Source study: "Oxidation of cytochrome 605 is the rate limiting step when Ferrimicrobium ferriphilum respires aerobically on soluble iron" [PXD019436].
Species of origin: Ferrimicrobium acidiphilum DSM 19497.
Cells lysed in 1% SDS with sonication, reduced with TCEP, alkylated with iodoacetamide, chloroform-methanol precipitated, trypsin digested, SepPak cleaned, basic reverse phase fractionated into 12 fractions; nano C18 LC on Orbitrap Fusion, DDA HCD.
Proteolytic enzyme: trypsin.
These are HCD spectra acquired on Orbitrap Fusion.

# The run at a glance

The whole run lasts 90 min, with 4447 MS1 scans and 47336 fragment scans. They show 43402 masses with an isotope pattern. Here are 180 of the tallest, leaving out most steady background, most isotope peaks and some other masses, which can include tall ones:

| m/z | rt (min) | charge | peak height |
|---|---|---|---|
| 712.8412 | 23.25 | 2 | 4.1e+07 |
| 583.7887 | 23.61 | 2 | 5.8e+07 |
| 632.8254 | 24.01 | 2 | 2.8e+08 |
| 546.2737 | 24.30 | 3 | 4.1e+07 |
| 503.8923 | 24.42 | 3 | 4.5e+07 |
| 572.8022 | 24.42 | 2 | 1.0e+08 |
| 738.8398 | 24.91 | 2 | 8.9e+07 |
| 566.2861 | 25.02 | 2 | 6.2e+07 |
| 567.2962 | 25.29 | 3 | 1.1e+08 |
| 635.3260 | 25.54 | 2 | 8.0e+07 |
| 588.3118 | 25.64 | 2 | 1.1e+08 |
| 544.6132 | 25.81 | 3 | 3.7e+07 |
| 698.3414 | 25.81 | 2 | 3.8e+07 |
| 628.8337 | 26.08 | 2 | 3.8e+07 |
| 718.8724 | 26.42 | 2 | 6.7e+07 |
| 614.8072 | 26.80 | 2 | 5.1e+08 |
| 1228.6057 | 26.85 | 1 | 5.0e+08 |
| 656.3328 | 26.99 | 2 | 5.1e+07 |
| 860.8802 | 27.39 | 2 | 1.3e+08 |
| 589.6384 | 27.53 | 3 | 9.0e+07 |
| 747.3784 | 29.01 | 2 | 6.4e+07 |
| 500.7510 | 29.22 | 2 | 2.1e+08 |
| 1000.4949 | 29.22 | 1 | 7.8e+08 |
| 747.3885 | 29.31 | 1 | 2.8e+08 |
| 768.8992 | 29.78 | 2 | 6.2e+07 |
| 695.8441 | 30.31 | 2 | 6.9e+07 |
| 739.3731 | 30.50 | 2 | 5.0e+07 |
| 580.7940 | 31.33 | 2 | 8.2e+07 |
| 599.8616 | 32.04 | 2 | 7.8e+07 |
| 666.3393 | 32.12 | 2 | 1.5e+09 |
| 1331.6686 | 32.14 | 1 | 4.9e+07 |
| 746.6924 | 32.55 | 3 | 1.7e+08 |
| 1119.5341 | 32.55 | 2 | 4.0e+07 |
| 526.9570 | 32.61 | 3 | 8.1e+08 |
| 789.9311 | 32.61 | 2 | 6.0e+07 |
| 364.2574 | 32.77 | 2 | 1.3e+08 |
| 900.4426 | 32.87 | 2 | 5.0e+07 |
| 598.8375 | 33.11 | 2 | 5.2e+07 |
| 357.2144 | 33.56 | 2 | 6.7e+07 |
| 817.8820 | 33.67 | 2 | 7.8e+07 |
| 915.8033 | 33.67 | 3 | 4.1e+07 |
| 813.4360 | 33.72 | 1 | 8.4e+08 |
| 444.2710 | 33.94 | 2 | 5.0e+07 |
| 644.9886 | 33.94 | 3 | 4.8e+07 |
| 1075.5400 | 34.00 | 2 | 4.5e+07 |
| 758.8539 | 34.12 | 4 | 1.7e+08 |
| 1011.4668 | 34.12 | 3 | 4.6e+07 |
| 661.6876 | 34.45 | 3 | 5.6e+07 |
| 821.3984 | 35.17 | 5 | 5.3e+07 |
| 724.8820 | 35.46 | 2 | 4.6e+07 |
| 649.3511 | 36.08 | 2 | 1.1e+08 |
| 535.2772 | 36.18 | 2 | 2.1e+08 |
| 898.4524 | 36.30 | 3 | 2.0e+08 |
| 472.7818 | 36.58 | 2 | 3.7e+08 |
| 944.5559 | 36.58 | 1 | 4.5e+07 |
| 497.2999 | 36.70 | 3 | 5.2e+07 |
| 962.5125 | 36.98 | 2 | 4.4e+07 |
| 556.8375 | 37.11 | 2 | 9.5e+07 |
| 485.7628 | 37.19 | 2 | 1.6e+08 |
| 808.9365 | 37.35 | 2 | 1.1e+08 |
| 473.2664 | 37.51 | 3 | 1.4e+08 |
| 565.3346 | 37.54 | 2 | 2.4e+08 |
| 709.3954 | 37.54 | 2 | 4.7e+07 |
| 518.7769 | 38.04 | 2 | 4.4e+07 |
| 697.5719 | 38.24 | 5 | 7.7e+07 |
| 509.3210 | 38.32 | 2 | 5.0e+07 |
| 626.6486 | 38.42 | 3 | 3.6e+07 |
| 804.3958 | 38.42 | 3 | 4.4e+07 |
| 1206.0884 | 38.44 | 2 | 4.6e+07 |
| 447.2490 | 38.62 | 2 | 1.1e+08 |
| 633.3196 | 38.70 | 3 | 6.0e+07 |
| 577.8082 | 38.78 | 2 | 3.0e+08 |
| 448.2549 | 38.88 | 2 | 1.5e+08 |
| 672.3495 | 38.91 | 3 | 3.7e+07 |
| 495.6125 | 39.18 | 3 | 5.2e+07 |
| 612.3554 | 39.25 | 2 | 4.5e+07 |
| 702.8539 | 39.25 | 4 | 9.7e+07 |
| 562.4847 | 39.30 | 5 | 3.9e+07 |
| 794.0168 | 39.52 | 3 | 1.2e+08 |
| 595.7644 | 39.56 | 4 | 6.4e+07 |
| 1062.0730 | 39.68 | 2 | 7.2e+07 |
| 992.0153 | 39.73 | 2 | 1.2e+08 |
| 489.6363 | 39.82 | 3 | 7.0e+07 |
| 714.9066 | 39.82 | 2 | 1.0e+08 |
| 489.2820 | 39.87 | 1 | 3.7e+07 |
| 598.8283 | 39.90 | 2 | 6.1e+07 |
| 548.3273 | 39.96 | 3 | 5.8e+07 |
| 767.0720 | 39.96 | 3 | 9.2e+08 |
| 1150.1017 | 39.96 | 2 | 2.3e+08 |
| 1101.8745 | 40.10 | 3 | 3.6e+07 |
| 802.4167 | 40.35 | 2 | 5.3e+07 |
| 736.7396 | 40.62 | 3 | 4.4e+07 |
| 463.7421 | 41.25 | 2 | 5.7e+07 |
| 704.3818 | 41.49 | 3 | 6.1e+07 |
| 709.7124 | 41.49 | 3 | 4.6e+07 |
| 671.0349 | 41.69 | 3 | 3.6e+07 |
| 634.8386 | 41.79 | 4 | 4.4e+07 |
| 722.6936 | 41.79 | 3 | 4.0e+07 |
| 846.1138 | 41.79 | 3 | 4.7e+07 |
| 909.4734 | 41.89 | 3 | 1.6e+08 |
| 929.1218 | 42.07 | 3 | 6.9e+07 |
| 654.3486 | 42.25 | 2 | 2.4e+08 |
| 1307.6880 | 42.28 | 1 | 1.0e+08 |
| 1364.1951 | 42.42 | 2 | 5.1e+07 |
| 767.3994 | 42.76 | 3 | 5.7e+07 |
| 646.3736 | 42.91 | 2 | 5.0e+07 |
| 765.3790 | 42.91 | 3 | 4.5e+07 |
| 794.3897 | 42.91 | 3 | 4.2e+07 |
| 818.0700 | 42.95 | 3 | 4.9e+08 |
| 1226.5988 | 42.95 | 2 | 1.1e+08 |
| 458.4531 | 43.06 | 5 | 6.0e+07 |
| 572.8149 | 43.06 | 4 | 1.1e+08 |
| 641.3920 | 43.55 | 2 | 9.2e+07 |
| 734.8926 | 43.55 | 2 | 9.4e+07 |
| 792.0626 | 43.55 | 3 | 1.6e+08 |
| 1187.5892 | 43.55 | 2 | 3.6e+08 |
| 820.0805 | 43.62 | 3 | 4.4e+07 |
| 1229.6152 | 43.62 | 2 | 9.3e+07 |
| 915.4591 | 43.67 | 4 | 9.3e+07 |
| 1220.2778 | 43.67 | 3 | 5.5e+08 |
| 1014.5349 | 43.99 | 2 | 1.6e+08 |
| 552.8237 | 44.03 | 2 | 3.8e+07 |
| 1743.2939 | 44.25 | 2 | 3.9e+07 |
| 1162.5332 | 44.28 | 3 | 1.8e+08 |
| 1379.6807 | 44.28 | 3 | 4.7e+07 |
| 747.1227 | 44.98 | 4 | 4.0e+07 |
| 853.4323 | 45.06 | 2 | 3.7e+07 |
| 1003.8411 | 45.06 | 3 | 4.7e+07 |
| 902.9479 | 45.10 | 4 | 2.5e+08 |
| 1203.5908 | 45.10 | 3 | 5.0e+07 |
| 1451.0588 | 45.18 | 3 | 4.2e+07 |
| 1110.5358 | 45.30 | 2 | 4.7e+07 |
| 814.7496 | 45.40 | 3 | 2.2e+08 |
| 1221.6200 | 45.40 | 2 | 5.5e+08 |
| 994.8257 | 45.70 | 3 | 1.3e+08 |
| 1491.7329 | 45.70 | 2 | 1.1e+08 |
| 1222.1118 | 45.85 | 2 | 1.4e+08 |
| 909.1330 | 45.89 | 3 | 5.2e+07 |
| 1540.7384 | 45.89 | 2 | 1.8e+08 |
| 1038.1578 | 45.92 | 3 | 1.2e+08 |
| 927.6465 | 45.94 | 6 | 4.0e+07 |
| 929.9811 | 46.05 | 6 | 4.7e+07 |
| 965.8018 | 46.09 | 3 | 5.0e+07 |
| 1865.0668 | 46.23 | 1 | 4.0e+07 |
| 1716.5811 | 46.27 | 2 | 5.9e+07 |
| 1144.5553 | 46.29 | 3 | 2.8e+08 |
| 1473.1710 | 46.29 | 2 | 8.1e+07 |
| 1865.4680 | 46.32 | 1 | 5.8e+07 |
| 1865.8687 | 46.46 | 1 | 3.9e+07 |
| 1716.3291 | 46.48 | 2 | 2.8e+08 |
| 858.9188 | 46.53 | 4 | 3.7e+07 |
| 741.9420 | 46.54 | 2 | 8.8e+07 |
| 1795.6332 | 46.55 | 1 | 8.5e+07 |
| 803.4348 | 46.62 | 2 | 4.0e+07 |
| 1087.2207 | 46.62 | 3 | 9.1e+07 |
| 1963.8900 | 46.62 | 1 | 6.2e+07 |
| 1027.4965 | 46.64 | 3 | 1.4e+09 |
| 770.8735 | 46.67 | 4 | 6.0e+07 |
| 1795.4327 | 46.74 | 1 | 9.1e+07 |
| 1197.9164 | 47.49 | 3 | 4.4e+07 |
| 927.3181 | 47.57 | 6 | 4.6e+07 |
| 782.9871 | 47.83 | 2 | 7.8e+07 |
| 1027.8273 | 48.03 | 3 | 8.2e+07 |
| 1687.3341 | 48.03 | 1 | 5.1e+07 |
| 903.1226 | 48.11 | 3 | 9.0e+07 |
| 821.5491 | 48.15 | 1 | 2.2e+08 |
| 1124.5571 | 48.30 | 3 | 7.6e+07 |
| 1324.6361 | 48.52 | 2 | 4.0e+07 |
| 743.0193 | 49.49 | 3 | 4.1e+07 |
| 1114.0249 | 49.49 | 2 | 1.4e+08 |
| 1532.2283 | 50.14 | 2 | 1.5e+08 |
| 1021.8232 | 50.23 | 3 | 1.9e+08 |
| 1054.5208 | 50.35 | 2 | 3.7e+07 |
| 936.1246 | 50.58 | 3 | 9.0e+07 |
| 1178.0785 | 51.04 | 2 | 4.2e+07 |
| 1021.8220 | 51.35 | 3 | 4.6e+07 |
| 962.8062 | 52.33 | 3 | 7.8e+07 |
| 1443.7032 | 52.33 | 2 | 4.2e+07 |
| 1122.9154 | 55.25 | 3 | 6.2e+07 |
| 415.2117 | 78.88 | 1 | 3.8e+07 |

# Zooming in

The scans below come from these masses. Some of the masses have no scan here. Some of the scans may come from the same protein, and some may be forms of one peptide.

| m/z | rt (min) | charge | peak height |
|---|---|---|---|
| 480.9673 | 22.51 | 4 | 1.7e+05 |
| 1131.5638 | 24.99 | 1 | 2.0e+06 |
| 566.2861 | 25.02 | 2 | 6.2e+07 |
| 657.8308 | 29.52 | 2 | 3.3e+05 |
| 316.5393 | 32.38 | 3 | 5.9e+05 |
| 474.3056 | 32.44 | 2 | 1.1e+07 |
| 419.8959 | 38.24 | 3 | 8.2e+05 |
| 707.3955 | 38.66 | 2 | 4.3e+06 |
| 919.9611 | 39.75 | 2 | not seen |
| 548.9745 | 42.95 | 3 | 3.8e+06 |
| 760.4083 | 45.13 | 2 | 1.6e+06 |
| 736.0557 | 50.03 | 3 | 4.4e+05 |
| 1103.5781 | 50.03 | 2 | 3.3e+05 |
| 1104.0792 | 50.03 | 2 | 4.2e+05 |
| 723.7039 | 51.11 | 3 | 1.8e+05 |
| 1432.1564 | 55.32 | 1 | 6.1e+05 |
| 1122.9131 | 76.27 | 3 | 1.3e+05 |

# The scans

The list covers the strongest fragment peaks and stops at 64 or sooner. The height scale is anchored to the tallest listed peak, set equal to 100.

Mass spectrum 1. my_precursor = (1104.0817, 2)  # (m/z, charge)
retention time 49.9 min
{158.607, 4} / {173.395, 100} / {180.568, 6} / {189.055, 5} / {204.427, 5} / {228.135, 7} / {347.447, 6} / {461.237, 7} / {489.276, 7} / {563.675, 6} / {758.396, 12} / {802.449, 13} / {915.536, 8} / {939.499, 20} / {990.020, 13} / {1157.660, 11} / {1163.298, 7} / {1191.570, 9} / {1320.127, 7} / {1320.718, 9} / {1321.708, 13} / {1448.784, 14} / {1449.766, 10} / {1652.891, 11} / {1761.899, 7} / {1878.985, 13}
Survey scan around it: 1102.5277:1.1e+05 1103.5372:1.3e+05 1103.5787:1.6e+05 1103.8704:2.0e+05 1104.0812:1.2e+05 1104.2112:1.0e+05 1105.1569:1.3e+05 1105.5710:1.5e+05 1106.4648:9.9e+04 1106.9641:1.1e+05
Annotation: 489.276 [y4] | 802.449 [y7] | 915.536 [y8] | 1157.660 [y10] | 1320.718 [y11] | 1448.784 [y12] | 1652.891 [y14] | 939.499 [y16++] | 990.020 [y17++] | 228.135 [b2] | 758.396 [b7]
Interpretation: VQTPQGFQYELLAEIINSR selected as M+1 (prob. 0.99)
Source protein: 2-C-methyl-D-erythritol 2,4-cyclodiphosphate synthase (ispDF, A0A0D8FUN2)

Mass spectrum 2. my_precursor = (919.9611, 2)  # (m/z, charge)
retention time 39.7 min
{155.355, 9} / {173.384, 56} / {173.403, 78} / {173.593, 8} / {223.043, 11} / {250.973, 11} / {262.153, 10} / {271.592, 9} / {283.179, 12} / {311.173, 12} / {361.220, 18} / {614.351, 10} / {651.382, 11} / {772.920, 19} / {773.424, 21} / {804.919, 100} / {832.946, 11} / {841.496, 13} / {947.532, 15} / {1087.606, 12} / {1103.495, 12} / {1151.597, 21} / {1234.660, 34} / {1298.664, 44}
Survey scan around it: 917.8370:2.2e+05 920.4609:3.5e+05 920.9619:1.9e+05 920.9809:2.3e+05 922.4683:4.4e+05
Annotation: 262.153 [y2] | 361.220 [y3] | 947.532 [y8] | 1151.597 [y10] | 1298.664 [y11] | 804.919 [y15++] | 1234.660 [y11-CH4SO] | 772.920 [y15-CH4SO++] | 311.173 [int(PGGV)] | 773.424 [y15-CH4SO++ M+1]
Interpretation: ETPGGVFGM[Oxidation]SC[Carbamidomethyl]ILIVSR (prob. 0.90)
Source protein: 2,3,4,5-tetrahydropyridine-2,6-dicarboxylate N-succinyltransferase (dapD, A0A0D8FWR3)

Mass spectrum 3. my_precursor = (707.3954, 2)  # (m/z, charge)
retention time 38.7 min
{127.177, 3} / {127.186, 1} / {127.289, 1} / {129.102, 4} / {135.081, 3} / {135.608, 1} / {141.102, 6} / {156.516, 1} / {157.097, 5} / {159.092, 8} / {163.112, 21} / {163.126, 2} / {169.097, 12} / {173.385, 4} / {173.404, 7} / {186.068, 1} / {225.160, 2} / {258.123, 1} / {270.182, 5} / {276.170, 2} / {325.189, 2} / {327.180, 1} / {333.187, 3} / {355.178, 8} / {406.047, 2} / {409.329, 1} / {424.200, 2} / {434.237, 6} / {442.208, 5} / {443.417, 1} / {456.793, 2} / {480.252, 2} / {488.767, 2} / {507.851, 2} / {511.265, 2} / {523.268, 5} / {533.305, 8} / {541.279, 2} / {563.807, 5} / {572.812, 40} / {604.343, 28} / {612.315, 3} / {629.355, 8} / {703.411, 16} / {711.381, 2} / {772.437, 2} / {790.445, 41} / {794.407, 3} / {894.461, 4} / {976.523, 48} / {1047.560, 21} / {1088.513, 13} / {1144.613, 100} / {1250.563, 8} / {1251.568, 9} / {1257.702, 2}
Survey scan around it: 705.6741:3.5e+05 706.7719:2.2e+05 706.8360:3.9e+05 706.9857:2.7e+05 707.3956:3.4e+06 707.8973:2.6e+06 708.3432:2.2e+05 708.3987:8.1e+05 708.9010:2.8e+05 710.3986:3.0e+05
Annotation: 276.170 [y2] | 333.187 [y3] | 434.237 [y4] | 533.305 [y5] | 604.343 [y6] | 703.411 [y7] | 790.445 [y8] | 976.523 [y9] | 488.767 [y9++] | 1047.560 [y10] | 1144.613 [y11] | 572.812 [y11++] | 1257.702 [y12] | 629.355 [y12++] | 157.097 [b2] | 270.182 [b3] | 711.381 [b7] | 772.437 [y8-H2O] | 480.252 [y9-NH3++] | 563.807 [y11-H2O++] | 129.102 [a2] | 141.102 [int(PA-CO)] | 169.097 [int(PA)] | 258.123 [int(AW)] | 355.178 [int(PAW)] | 442.208 [int(PAWS)] | 541.279 [int(PAWSV)] | 612.315 [int(PAWSVA)] | 159.092 [W immonium]
Interpretation: GVIPAWSVAVTGTR (prob. 0.99)
Source protein: 2,3,4,5-tetrahydropyridine-2,6-dicarboxylate N-succinyltransferase (dapD, A0A0D8FWR3)

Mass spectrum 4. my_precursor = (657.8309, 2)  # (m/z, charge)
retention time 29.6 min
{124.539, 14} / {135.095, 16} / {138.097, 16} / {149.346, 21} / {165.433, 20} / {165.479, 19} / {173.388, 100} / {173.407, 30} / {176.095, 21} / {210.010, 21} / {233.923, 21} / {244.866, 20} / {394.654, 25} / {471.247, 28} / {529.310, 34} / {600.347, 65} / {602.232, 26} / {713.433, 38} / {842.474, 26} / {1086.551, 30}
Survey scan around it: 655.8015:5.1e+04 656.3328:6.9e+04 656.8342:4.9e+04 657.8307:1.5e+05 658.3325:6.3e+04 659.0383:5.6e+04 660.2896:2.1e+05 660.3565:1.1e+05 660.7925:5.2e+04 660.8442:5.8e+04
Annotation: 529.310 [y5] | 600.347 [y6] | 713.433 [y7] | 842.474 [y8] | 1086.551 [y10] | 602.232 [b5]
Interpretation: LDDEEIASVRPA (prob. 0.90)
Source protein: assimilatory sulfite reductase (ferredoxin) (cysI, A0A0D8FR12)

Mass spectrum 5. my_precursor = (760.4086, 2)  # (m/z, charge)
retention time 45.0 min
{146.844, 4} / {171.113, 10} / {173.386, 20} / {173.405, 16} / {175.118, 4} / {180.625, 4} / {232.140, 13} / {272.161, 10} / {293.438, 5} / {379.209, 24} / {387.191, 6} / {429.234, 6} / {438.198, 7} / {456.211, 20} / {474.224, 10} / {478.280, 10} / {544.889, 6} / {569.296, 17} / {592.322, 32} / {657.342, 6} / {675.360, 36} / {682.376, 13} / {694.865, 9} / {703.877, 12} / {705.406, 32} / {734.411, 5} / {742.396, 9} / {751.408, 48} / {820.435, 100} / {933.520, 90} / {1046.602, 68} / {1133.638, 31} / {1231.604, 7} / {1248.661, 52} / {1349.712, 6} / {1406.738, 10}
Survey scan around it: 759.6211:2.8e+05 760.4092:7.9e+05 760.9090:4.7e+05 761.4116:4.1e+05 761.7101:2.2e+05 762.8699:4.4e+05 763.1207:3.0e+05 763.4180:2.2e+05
Annotation: 175.118 [y1] | 1133.638 [y10] | 1248.661 [y11] | 1406.738 [y13] | 703.877 [y13++] | 272.161 [b3] | 387.191 [b4] | 694.865 [y13-H2O++] | 751.408 [prec-H2O++]
Interpretation: LSADQYLALDALAR (prob. 0.35)
Source protein: assimilatory sulfite reductase (ferredoxin) (cysI, A0A0D8FR12), if the peptide is right

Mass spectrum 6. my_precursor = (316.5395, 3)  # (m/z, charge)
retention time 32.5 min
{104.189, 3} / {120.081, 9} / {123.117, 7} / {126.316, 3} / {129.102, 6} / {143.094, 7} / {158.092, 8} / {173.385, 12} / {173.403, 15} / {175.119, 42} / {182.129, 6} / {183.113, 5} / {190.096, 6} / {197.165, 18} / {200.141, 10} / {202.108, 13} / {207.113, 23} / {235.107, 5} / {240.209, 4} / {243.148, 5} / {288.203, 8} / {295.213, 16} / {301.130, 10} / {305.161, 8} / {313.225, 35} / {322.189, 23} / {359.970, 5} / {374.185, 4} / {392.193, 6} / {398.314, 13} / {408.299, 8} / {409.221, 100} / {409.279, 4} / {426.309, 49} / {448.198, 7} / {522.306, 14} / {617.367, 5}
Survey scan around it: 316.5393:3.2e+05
Annotation: 175.119 [y1] | 322.189 [y2] | 409.221 [y3] | 522.306 [y4] | 200.141 [b2] | 313.225 [b3] | 426.309 [b4] | 158.092 [y1-NH3] | 305.161 [y2-NH3] | 392.193 [y3-NH3] | 182.129 [b2-H2O] | 183.113 [b2-NH3] | 295.213 [b3-H2O] | 408.299 [b4-H2O] | 409.279 [b4-NH3] | 398.314 [a4] | 207.113 [int(SF-CO)] | 235.107 [int(SF)] | 120.081 [F immonium]
Interpretation: KAILLSFR (prob. 0.99)
Source protein: 2,3,4,5-tetrahydropyridine-2,6-dicarboxylate N-succinyltransferase (dapD, A0A0D8FWR3)

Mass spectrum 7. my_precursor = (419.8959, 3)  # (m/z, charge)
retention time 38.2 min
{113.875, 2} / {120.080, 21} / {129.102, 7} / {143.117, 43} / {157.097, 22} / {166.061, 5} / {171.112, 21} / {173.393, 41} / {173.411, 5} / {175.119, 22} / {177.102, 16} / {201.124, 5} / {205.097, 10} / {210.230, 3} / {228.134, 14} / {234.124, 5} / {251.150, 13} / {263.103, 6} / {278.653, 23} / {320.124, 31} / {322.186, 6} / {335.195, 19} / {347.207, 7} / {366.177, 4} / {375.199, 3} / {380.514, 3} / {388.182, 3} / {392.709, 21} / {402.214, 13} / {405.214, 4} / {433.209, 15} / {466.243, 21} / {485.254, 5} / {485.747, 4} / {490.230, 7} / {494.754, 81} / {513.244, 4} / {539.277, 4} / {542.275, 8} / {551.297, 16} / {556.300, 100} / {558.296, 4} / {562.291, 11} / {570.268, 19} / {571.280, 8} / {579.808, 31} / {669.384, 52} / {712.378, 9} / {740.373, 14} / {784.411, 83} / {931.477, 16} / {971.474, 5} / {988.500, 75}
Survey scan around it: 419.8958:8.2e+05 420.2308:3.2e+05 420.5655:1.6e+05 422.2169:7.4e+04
Annotation: 175.119 [y1] | 322.186 [y2] | 556.300 [y4] | 278.653 [y4++] | 669.384 [y5] | 335.195 [y5++] | 784.411 [y6] | 392.709 [y6++] | 931.477 [y7] | 466.243 [y7++] | 988.500 [y8] | 494.754 [y8++] | 551.297 [y9++] | 579.808 [y10++] | 157.097 [b2] | 402.214 [y3-NH3] | 539.277 [y4-NH3] | 971.474 [y8-NH3] | 485.747 [y8-H2O++] | 129.102 [a2] | 143.117 [int(GL-CO)] | 171.112 [int(GL)] | 177.102 [int(GF-CO)] | 205.097 [int(GF)] | 228.134 [int(GLG)] | 251.150 [int(IH)] | 263.103 [int(FD)] | 320.124 [int(GFD)] | 366.177 [int(DIH)] | 433.209 [int(LGFD)] | 513.244 [int(FDIH)] | 120.080 [F immonium]
Interpretation: VGLGFDIHPFR (prob. 0.99)
Source protein: 2-C-methyl-D-erythritol 2,4-cyclodiphosphate synthase (ispDF, A0A0D8FUN2)

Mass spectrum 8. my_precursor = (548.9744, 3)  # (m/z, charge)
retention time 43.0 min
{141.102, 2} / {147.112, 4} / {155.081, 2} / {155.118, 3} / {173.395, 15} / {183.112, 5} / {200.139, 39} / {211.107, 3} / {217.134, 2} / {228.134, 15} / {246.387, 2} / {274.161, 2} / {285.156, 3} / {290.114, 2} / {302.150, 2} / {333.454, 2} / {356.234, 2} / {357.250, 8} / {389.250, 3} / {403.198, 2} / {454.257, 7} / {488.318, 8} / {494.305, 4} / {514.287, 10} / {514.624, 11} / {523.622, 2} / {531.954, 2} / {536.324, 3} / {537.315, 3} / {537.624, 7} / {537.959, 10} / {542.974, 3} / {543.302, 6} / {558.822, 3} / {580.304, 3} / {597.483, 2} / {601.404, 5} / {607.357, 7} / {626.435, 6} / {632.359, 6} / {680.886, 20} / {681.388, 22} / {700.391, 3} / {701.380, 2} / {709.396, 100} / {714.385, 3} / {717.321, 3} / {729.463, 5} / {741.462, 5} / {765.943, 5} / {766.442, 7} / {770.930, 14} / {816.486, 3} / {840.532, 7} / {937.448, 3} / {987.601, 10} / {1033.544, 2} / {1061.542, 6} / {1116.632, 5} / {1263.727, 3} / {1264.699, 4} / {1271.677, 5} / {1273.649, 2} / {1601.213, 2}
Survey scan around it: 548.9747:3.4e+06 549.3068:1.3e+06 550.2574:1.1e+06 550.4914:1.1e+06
Annotation: 147.112 [y1] | 357.250 [y3] | 626.435 [y5] | 741.462 [y6] | 840.532 [y7] | 987.601 [y8] | 494.305 [y8++] | 1116.632 [y9] | 558.822 [y9++] | 632.359 [y10++] | 680.886 [y11++] | 454.257 [y11+++] | 709.396 [y12++] | 765.943 [y13++] | 228.134 [b2] | 285.156 [b3] | 700.391 [y12-H2O++] | 211.107 [b2-NH3] | 200.139 [a2] | 542.974 [prec-H2O+++] | 543.302 [prec-NH3+++] | 155.081 [int(GP)] | 302.150 [int(GPF)] | 681.388 [y11++ M+1] | 766.442 [y13++ M+1]
Interpretation: NLGPFEFVDRLPLK (prob. 0.99)
Source protein: 2,3,4,5-tetrahydropyridine-2,6-dicarboxylate N-succinyltransferase (dapD, A0A0D8FWR3)

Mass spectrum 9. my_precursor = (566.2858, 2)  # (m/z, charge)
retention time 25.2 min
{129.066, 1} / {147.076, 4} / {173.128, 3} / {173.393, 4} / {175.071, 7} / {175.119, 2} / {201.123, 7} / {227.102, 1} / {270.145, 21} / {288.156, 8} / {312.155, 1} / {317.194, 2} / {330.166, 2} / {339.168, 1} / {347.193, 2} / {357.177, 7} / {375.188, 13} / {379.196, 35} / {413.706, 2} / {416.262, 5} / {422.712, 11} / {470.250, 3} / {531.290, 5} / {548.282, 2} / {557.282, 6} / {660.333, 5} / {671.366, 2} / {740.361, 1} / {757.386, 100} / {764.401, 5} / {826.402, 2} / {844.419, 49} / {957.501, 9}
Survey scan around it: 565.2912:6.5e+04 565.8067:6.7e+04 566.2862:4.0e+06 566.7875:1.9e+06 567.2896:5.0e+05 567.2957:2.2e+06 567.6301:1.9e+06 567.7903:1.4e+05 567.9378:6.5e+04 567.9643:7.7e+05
Annotation: 175.119 [y1] | 317.194 [y3] | 416.262 [y4] | 531.290 [y5] | 660.333 [y6] | 757.386 [y7] | 379.196 [y7++] | 844.419 [y8] | 422.712 [y8++] | 957.501 [y9] | 175.071 [b2] | 288.156 [b3] | 375.188 [b4] | 740.361 [y7-NH3] | 826.402 [y8-H2O] | 413.706 [y8-H2O++] | 470.250 [y9-H2O++] | 270.145 [b3-H2O] | 357.177 [b4-H2O] | 147.076 [a2] | 347.193 [a4] | 557.282 [prec-H2O++] | 173.128 [int(SL-CO)] | 201.123 [int(SL)] | 227.102 [int(PE)]
Interpretation: SSLSPEDVAAR (prob. 0.99)
Source protein: 2,3,4,5-tetrahydropyridine-2,6-dicarboxylate N-succinyltransferase (dapD, A0A0D8FWR3)

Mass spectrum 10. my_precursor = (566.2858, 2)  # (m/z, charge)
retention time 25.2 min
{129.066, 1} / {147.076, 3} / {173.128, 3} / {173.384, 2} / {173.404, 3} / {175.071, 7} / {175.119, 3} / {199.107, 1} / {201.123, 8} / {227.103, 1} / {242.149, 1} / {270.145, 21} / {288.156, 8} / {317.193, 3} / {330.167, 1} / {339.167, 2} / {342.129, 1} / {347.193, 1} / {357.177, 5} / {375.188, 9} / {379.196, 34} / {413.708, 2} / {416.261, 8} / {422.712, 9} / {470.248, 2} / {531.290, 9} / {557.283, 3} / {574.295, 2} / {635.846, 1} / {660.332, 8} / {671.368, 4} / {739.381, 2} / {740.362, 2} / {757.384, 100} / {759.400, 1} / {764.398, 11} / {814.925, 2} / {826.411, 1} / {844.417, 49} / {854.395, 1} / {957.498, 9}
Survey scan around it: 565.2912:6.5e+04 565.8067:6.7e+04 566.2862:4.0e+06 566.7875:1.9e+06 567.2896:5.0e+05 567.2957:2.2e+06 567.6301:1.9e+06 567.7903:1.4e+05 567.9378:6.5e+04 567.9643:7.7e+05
The same precursor as scan 9 and at about the same time. Recurring here: that scan's y4, y5, y6, y7, y7++, y8, y8++ and y9.
Annotation: 175.119 [y1] | 317.193 [y3] | 416.261 [y4] | 531.290 [y5] | 660.332 [y6] | 757.384 [y7] | 379.196 [y7++] | 844.417 [y8] | 422.712 [y8++] | 957.498 [y9] | 175.071 [b2] | 288.156 [b3] | 375.188 [b4] | 740.362 [y7-NH3] | 826.411 [y8-H2O] | 413.708 [y8-H2O++] | 470.248 [y9-H2O++] | 270.145 [b3-H2O] | 357.177 [b4-H2O] | 147.076 [a2] | 347.193 [a4] | 557.283 [prec-H2O++] | 173.128 [int(SL-CO)] | 199.107 [int(PE-CO)] | 201.123 [int(SL)] | 227.103 [int(PE)] | 242.149 [int(VAA)] | 342.129 [int(PED)]
Interpretation: SSLSPEDVAAR (prob. 0.99)
Source protein: 2,3,4,5-tetrahydropyridine-2,6-dicarboxylate N-succinyltransferase (dapD, A0A0D8FWR3)

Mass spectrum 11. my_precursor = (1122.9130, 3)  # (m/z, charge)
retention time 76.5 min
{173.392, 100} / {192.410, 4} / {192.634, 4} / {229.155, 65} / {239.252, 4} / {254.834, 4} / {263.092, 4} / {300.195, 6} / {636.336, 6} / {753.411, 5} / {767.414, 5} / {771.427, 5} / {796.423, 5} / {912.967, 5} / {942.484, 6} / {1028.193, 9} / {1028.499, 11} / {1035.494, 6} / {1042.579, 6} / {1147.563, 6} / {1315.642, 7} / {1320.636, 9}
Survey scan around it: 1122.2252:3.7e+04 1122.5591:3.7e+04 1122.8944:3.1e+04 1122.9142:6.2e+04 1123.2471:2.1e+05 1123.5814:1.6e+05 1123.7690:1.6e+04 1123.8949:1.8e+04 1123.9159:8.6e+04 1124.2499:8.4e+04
Annotation: nothing assigned
Interpretation: unassigned

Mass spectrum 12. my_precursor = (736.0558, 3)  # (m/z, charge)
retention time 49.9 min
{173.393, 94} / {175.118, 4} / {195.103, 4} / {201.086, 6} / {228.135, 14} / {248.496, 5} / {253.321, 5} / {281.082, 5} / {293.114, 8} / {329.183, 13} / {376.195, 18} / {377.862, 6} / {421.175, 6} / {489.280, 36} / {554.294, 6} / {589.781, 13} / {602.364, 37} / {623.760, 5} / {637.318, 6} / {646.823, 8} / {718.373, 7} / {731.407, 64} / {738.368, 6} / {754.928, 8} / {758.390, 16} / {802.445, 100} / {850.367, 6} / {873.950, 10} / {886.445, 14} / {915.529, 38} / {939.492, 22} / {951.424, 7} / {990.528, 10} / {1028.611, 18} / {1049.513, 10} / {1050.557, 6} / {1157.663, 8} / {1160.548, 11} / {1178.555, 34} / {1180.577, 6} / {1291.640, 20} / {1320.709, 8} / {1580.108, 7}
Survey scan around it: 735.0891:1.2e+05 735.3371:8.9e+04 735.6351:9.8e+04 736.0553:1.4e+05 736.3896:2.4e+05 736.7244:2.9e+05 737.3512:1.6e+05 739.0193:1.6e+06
Annotation: 175.118 [y1] | 376.195 [y3] | 489.280 [y4] | 602.364 [y5] | 731.407 [y6] | 802.445 [y7] | 915.529 [y8] | 1028.611 [y9] | 1157.663 [y10] | 1320.709 [y11] | 939.492 [y16++] | 228.135 [b2] | 329.183 [b3] | 554.294 [b5] | 758.390 [b7] | 886.445 [b8] | 1049.513 [b9] | 1178.555 [b10] | 1291.640 [b11] | 1160.548 [b10-H2O] | 201.086 [int(AE)] | 293.114 [int(YE)] | 421.175 [int(QYE)]
Interpretation: VQTPQGFQYELLAEIINSR (prob. 0.99)
Source protein: 2-C-methyl-D-erythritol 2,4-cyclodiphosphate synthase (ispDF, A0A0D8FUN2)

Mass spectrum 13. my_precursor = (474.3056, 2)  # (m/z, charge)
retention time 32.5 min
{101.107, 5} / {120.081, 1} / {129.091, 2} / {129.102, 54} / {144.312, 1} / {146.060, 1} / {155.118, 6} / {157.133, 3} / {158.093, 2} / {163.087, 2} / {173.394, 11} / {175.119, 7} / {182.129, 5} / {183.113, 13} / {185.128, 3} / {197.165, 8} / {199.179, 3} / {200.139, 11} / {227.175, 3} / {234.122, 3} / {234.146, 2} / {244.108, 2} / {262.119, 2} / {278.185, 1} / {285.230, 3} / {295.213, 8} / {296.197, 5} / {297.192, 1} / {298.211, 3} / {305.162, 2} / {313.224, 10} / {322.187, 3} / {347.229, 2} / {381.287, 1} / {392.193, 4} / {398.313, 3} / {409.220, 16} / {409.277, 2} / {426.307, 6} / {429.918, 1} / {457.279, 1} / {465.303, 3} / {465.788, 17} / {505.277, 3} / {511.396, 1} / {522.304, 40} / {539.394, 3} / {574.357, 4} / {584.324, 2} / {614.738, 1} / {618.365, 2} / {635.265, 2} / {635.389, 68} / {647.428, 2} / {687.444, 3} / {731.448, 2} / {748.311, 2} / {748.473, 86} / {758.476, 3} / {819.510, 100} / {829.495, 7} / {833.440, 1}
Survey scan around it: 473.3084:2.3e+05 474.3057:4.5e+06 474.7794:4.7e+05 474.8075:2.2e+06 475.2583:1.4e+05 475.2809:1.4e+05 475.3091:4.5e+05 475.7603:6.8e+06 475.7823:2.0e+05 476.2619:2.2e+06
The same neutral mass as scan 6, at another charge and at about the same time. Shared peaks include scan 6's b2, b3, b4, y1, y2, y3 and y4.
Annotation: 175.119 [y1] | 322.187 [y2] | 409.220 [y3] | 522.304 [y4] | 635.389 [y5] | 748.473 [y6] | 819.510 [y7] | 200.139 [b2] | 313.224 [b3] | 426.307 [b4] | 539.394 [b5] | 158.093 [y1-NH3] | 305.162 [y2-NH3] | 392.193 [y3-NH3] | 505.277 [y4-NH3] | 618.365 [y5-NH3] | 731.448 [y6-NH3] | 182.129 [b2-H2O] | 183.113 [b2-NH3] | 295.213 [b3-H2O] | 296.197 [b3-NH3] | 409.277 [b4-NH3] | 101.107 [a1] | 285.230 [a3] | 398.313 [a4] | 511.396 [a5] | 465.303 [prec-H2O++] | 465.788 [prec-NH3++] | 157.133 [int(AI-CO)] | 185.128 [int(AI)] | 227.175 [int(IL)] | 298.211 [int(AIL)] | 120.081 [F immonium]
Interpretation: KAILLSFR (prob. 0.99)
Source protein: 2,3,4,5-tetrahydropyridine-2,6-dicarboxylate N-succinyltransferase (dapD, A0A0D8FWR3)

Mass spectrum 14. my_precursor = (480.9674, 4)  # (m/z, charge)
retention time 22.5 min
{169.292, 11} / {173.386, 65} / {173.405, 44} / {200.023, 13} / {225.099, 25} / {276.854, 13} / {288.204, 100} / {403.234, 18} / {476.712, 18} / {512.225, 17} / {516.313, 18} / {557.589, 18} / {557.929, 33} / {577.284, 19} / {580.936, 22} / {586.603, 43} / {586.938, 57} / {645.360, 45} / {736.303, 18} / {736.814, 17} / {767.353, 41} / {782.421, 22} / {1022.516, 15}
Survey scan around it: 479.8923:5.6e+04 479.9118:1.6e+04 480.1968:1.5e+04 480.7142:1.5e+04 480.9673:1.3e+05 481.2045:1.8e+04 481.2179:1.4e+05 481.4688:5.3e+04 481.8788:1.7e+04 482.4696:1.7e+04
Annotation: 288.204 [y2] | 403.234 [y3] | 516.313 [y4] | 645.360 [y5] | 782.421 [y6] | 767.353 [y13++] | 557.589 [y14+++] | 586.603 [y15+++] | 476.712 [prec-NH3++++] | 225.099 [int(SH)] | 586.938 [y15+++ M+1]
Interpretation: YSHHEDGPSQ[Deamidated]HEIDLR (prob. 0.85)
Source protein: Putative glutamine synthetase 2 (glnA2, A0A0D8FVH3)

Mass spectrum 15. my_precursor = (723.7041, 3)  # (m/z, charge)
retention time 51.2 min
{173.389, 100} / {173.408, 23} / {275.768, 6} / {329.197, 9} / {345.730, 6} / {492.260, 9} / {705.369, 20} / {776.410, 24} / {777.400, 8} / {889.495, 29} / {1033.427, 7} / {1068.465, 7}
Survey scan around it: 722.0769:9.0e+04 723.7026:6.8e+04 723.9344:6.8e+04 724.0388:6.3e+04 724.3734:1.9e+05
Annotation: 329.197 [y3] | 492.260 [y4] | 705.369 [y6] | 776.410 [y7] | 889.495 [y8] | 1068.465 [b9]
Interpretation: NNFDLEYTALVLANVYGPR (prob. 0.90)
Source protein: UDP-glucose 4-epimerase (FEAC_00870, A0A0D8FY00)

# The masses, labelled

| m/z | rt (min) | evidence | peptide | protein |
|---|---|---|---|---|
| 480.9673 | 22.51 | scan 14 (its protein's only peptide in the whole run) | YSHHEDGPSQ[Deamidated]HEIDLR | glnA2 (rests on one peptide) |
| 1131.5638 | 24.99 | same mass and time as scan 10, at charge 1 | SSLSPEDVAAR | dapD |
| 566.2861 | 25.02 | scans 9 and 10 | SSLSPEDVAAR | dapD |
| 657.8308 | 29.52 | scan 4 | LDDEEIASVRPA | cysI |
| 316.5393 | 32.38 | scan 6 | KAILLSFR | dapD |
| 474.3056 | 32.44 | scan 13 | KAILLSFR | dapD |
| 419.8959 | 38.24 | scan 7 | VGLGFDIHPFR | ispDF |
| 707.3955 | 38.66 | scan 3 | GVIPAWSVAVTGTR | dapD |
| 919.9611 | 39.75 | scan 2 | ETPGGVFGM[Oxidation]SC[Carbamidomethyl]ILIVSR | dapD |
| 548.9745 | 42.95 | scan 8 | NLGPFEFVDRLPLK | dapD |
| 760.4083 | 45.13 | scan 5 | LSADQYLALDALAR (only a guess) | cysI, if the peptide is right |
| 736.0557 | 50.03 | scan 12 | VQTPQGFQYELLAEIINSR | ispDF |
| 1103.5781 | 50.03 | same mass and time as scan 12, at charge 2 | VQTPQGFQYELLAEIINSR | ispDF |
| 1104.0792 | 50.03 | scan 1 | VQTPQGFQYELLAEIINSR selected as M+1 | ispDF |
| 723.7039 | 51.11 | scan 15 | NNFDLEYTALVLANVYGPR | UDP-glucose 4-epimerase (A0A0D8FY00) |
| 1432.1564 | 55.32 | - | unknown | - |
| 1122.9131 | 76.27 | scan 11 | unknown | - |

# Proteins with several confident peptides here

- Scans 1, 7 and 12: 2 peptides of 2-C-methyl-D-erythritol 2,4-cyclodiphosphate synthase (ispDF, A0A0D8FUN2). These scans cover residues 148-166 and 209-219 of its 359 residues.
- Scans 2, 3, 6, 8, 9, 10 and 13: 5 peptides of 2,3,4,5-tetrahydropyridine-2,6-dicarboxylate N-succinyltransferase (dapD, A0A0D8FWR3). These scans cover residues 15-25, 60-67, 75-88, 219-232 and 235-251 of its 274 residues.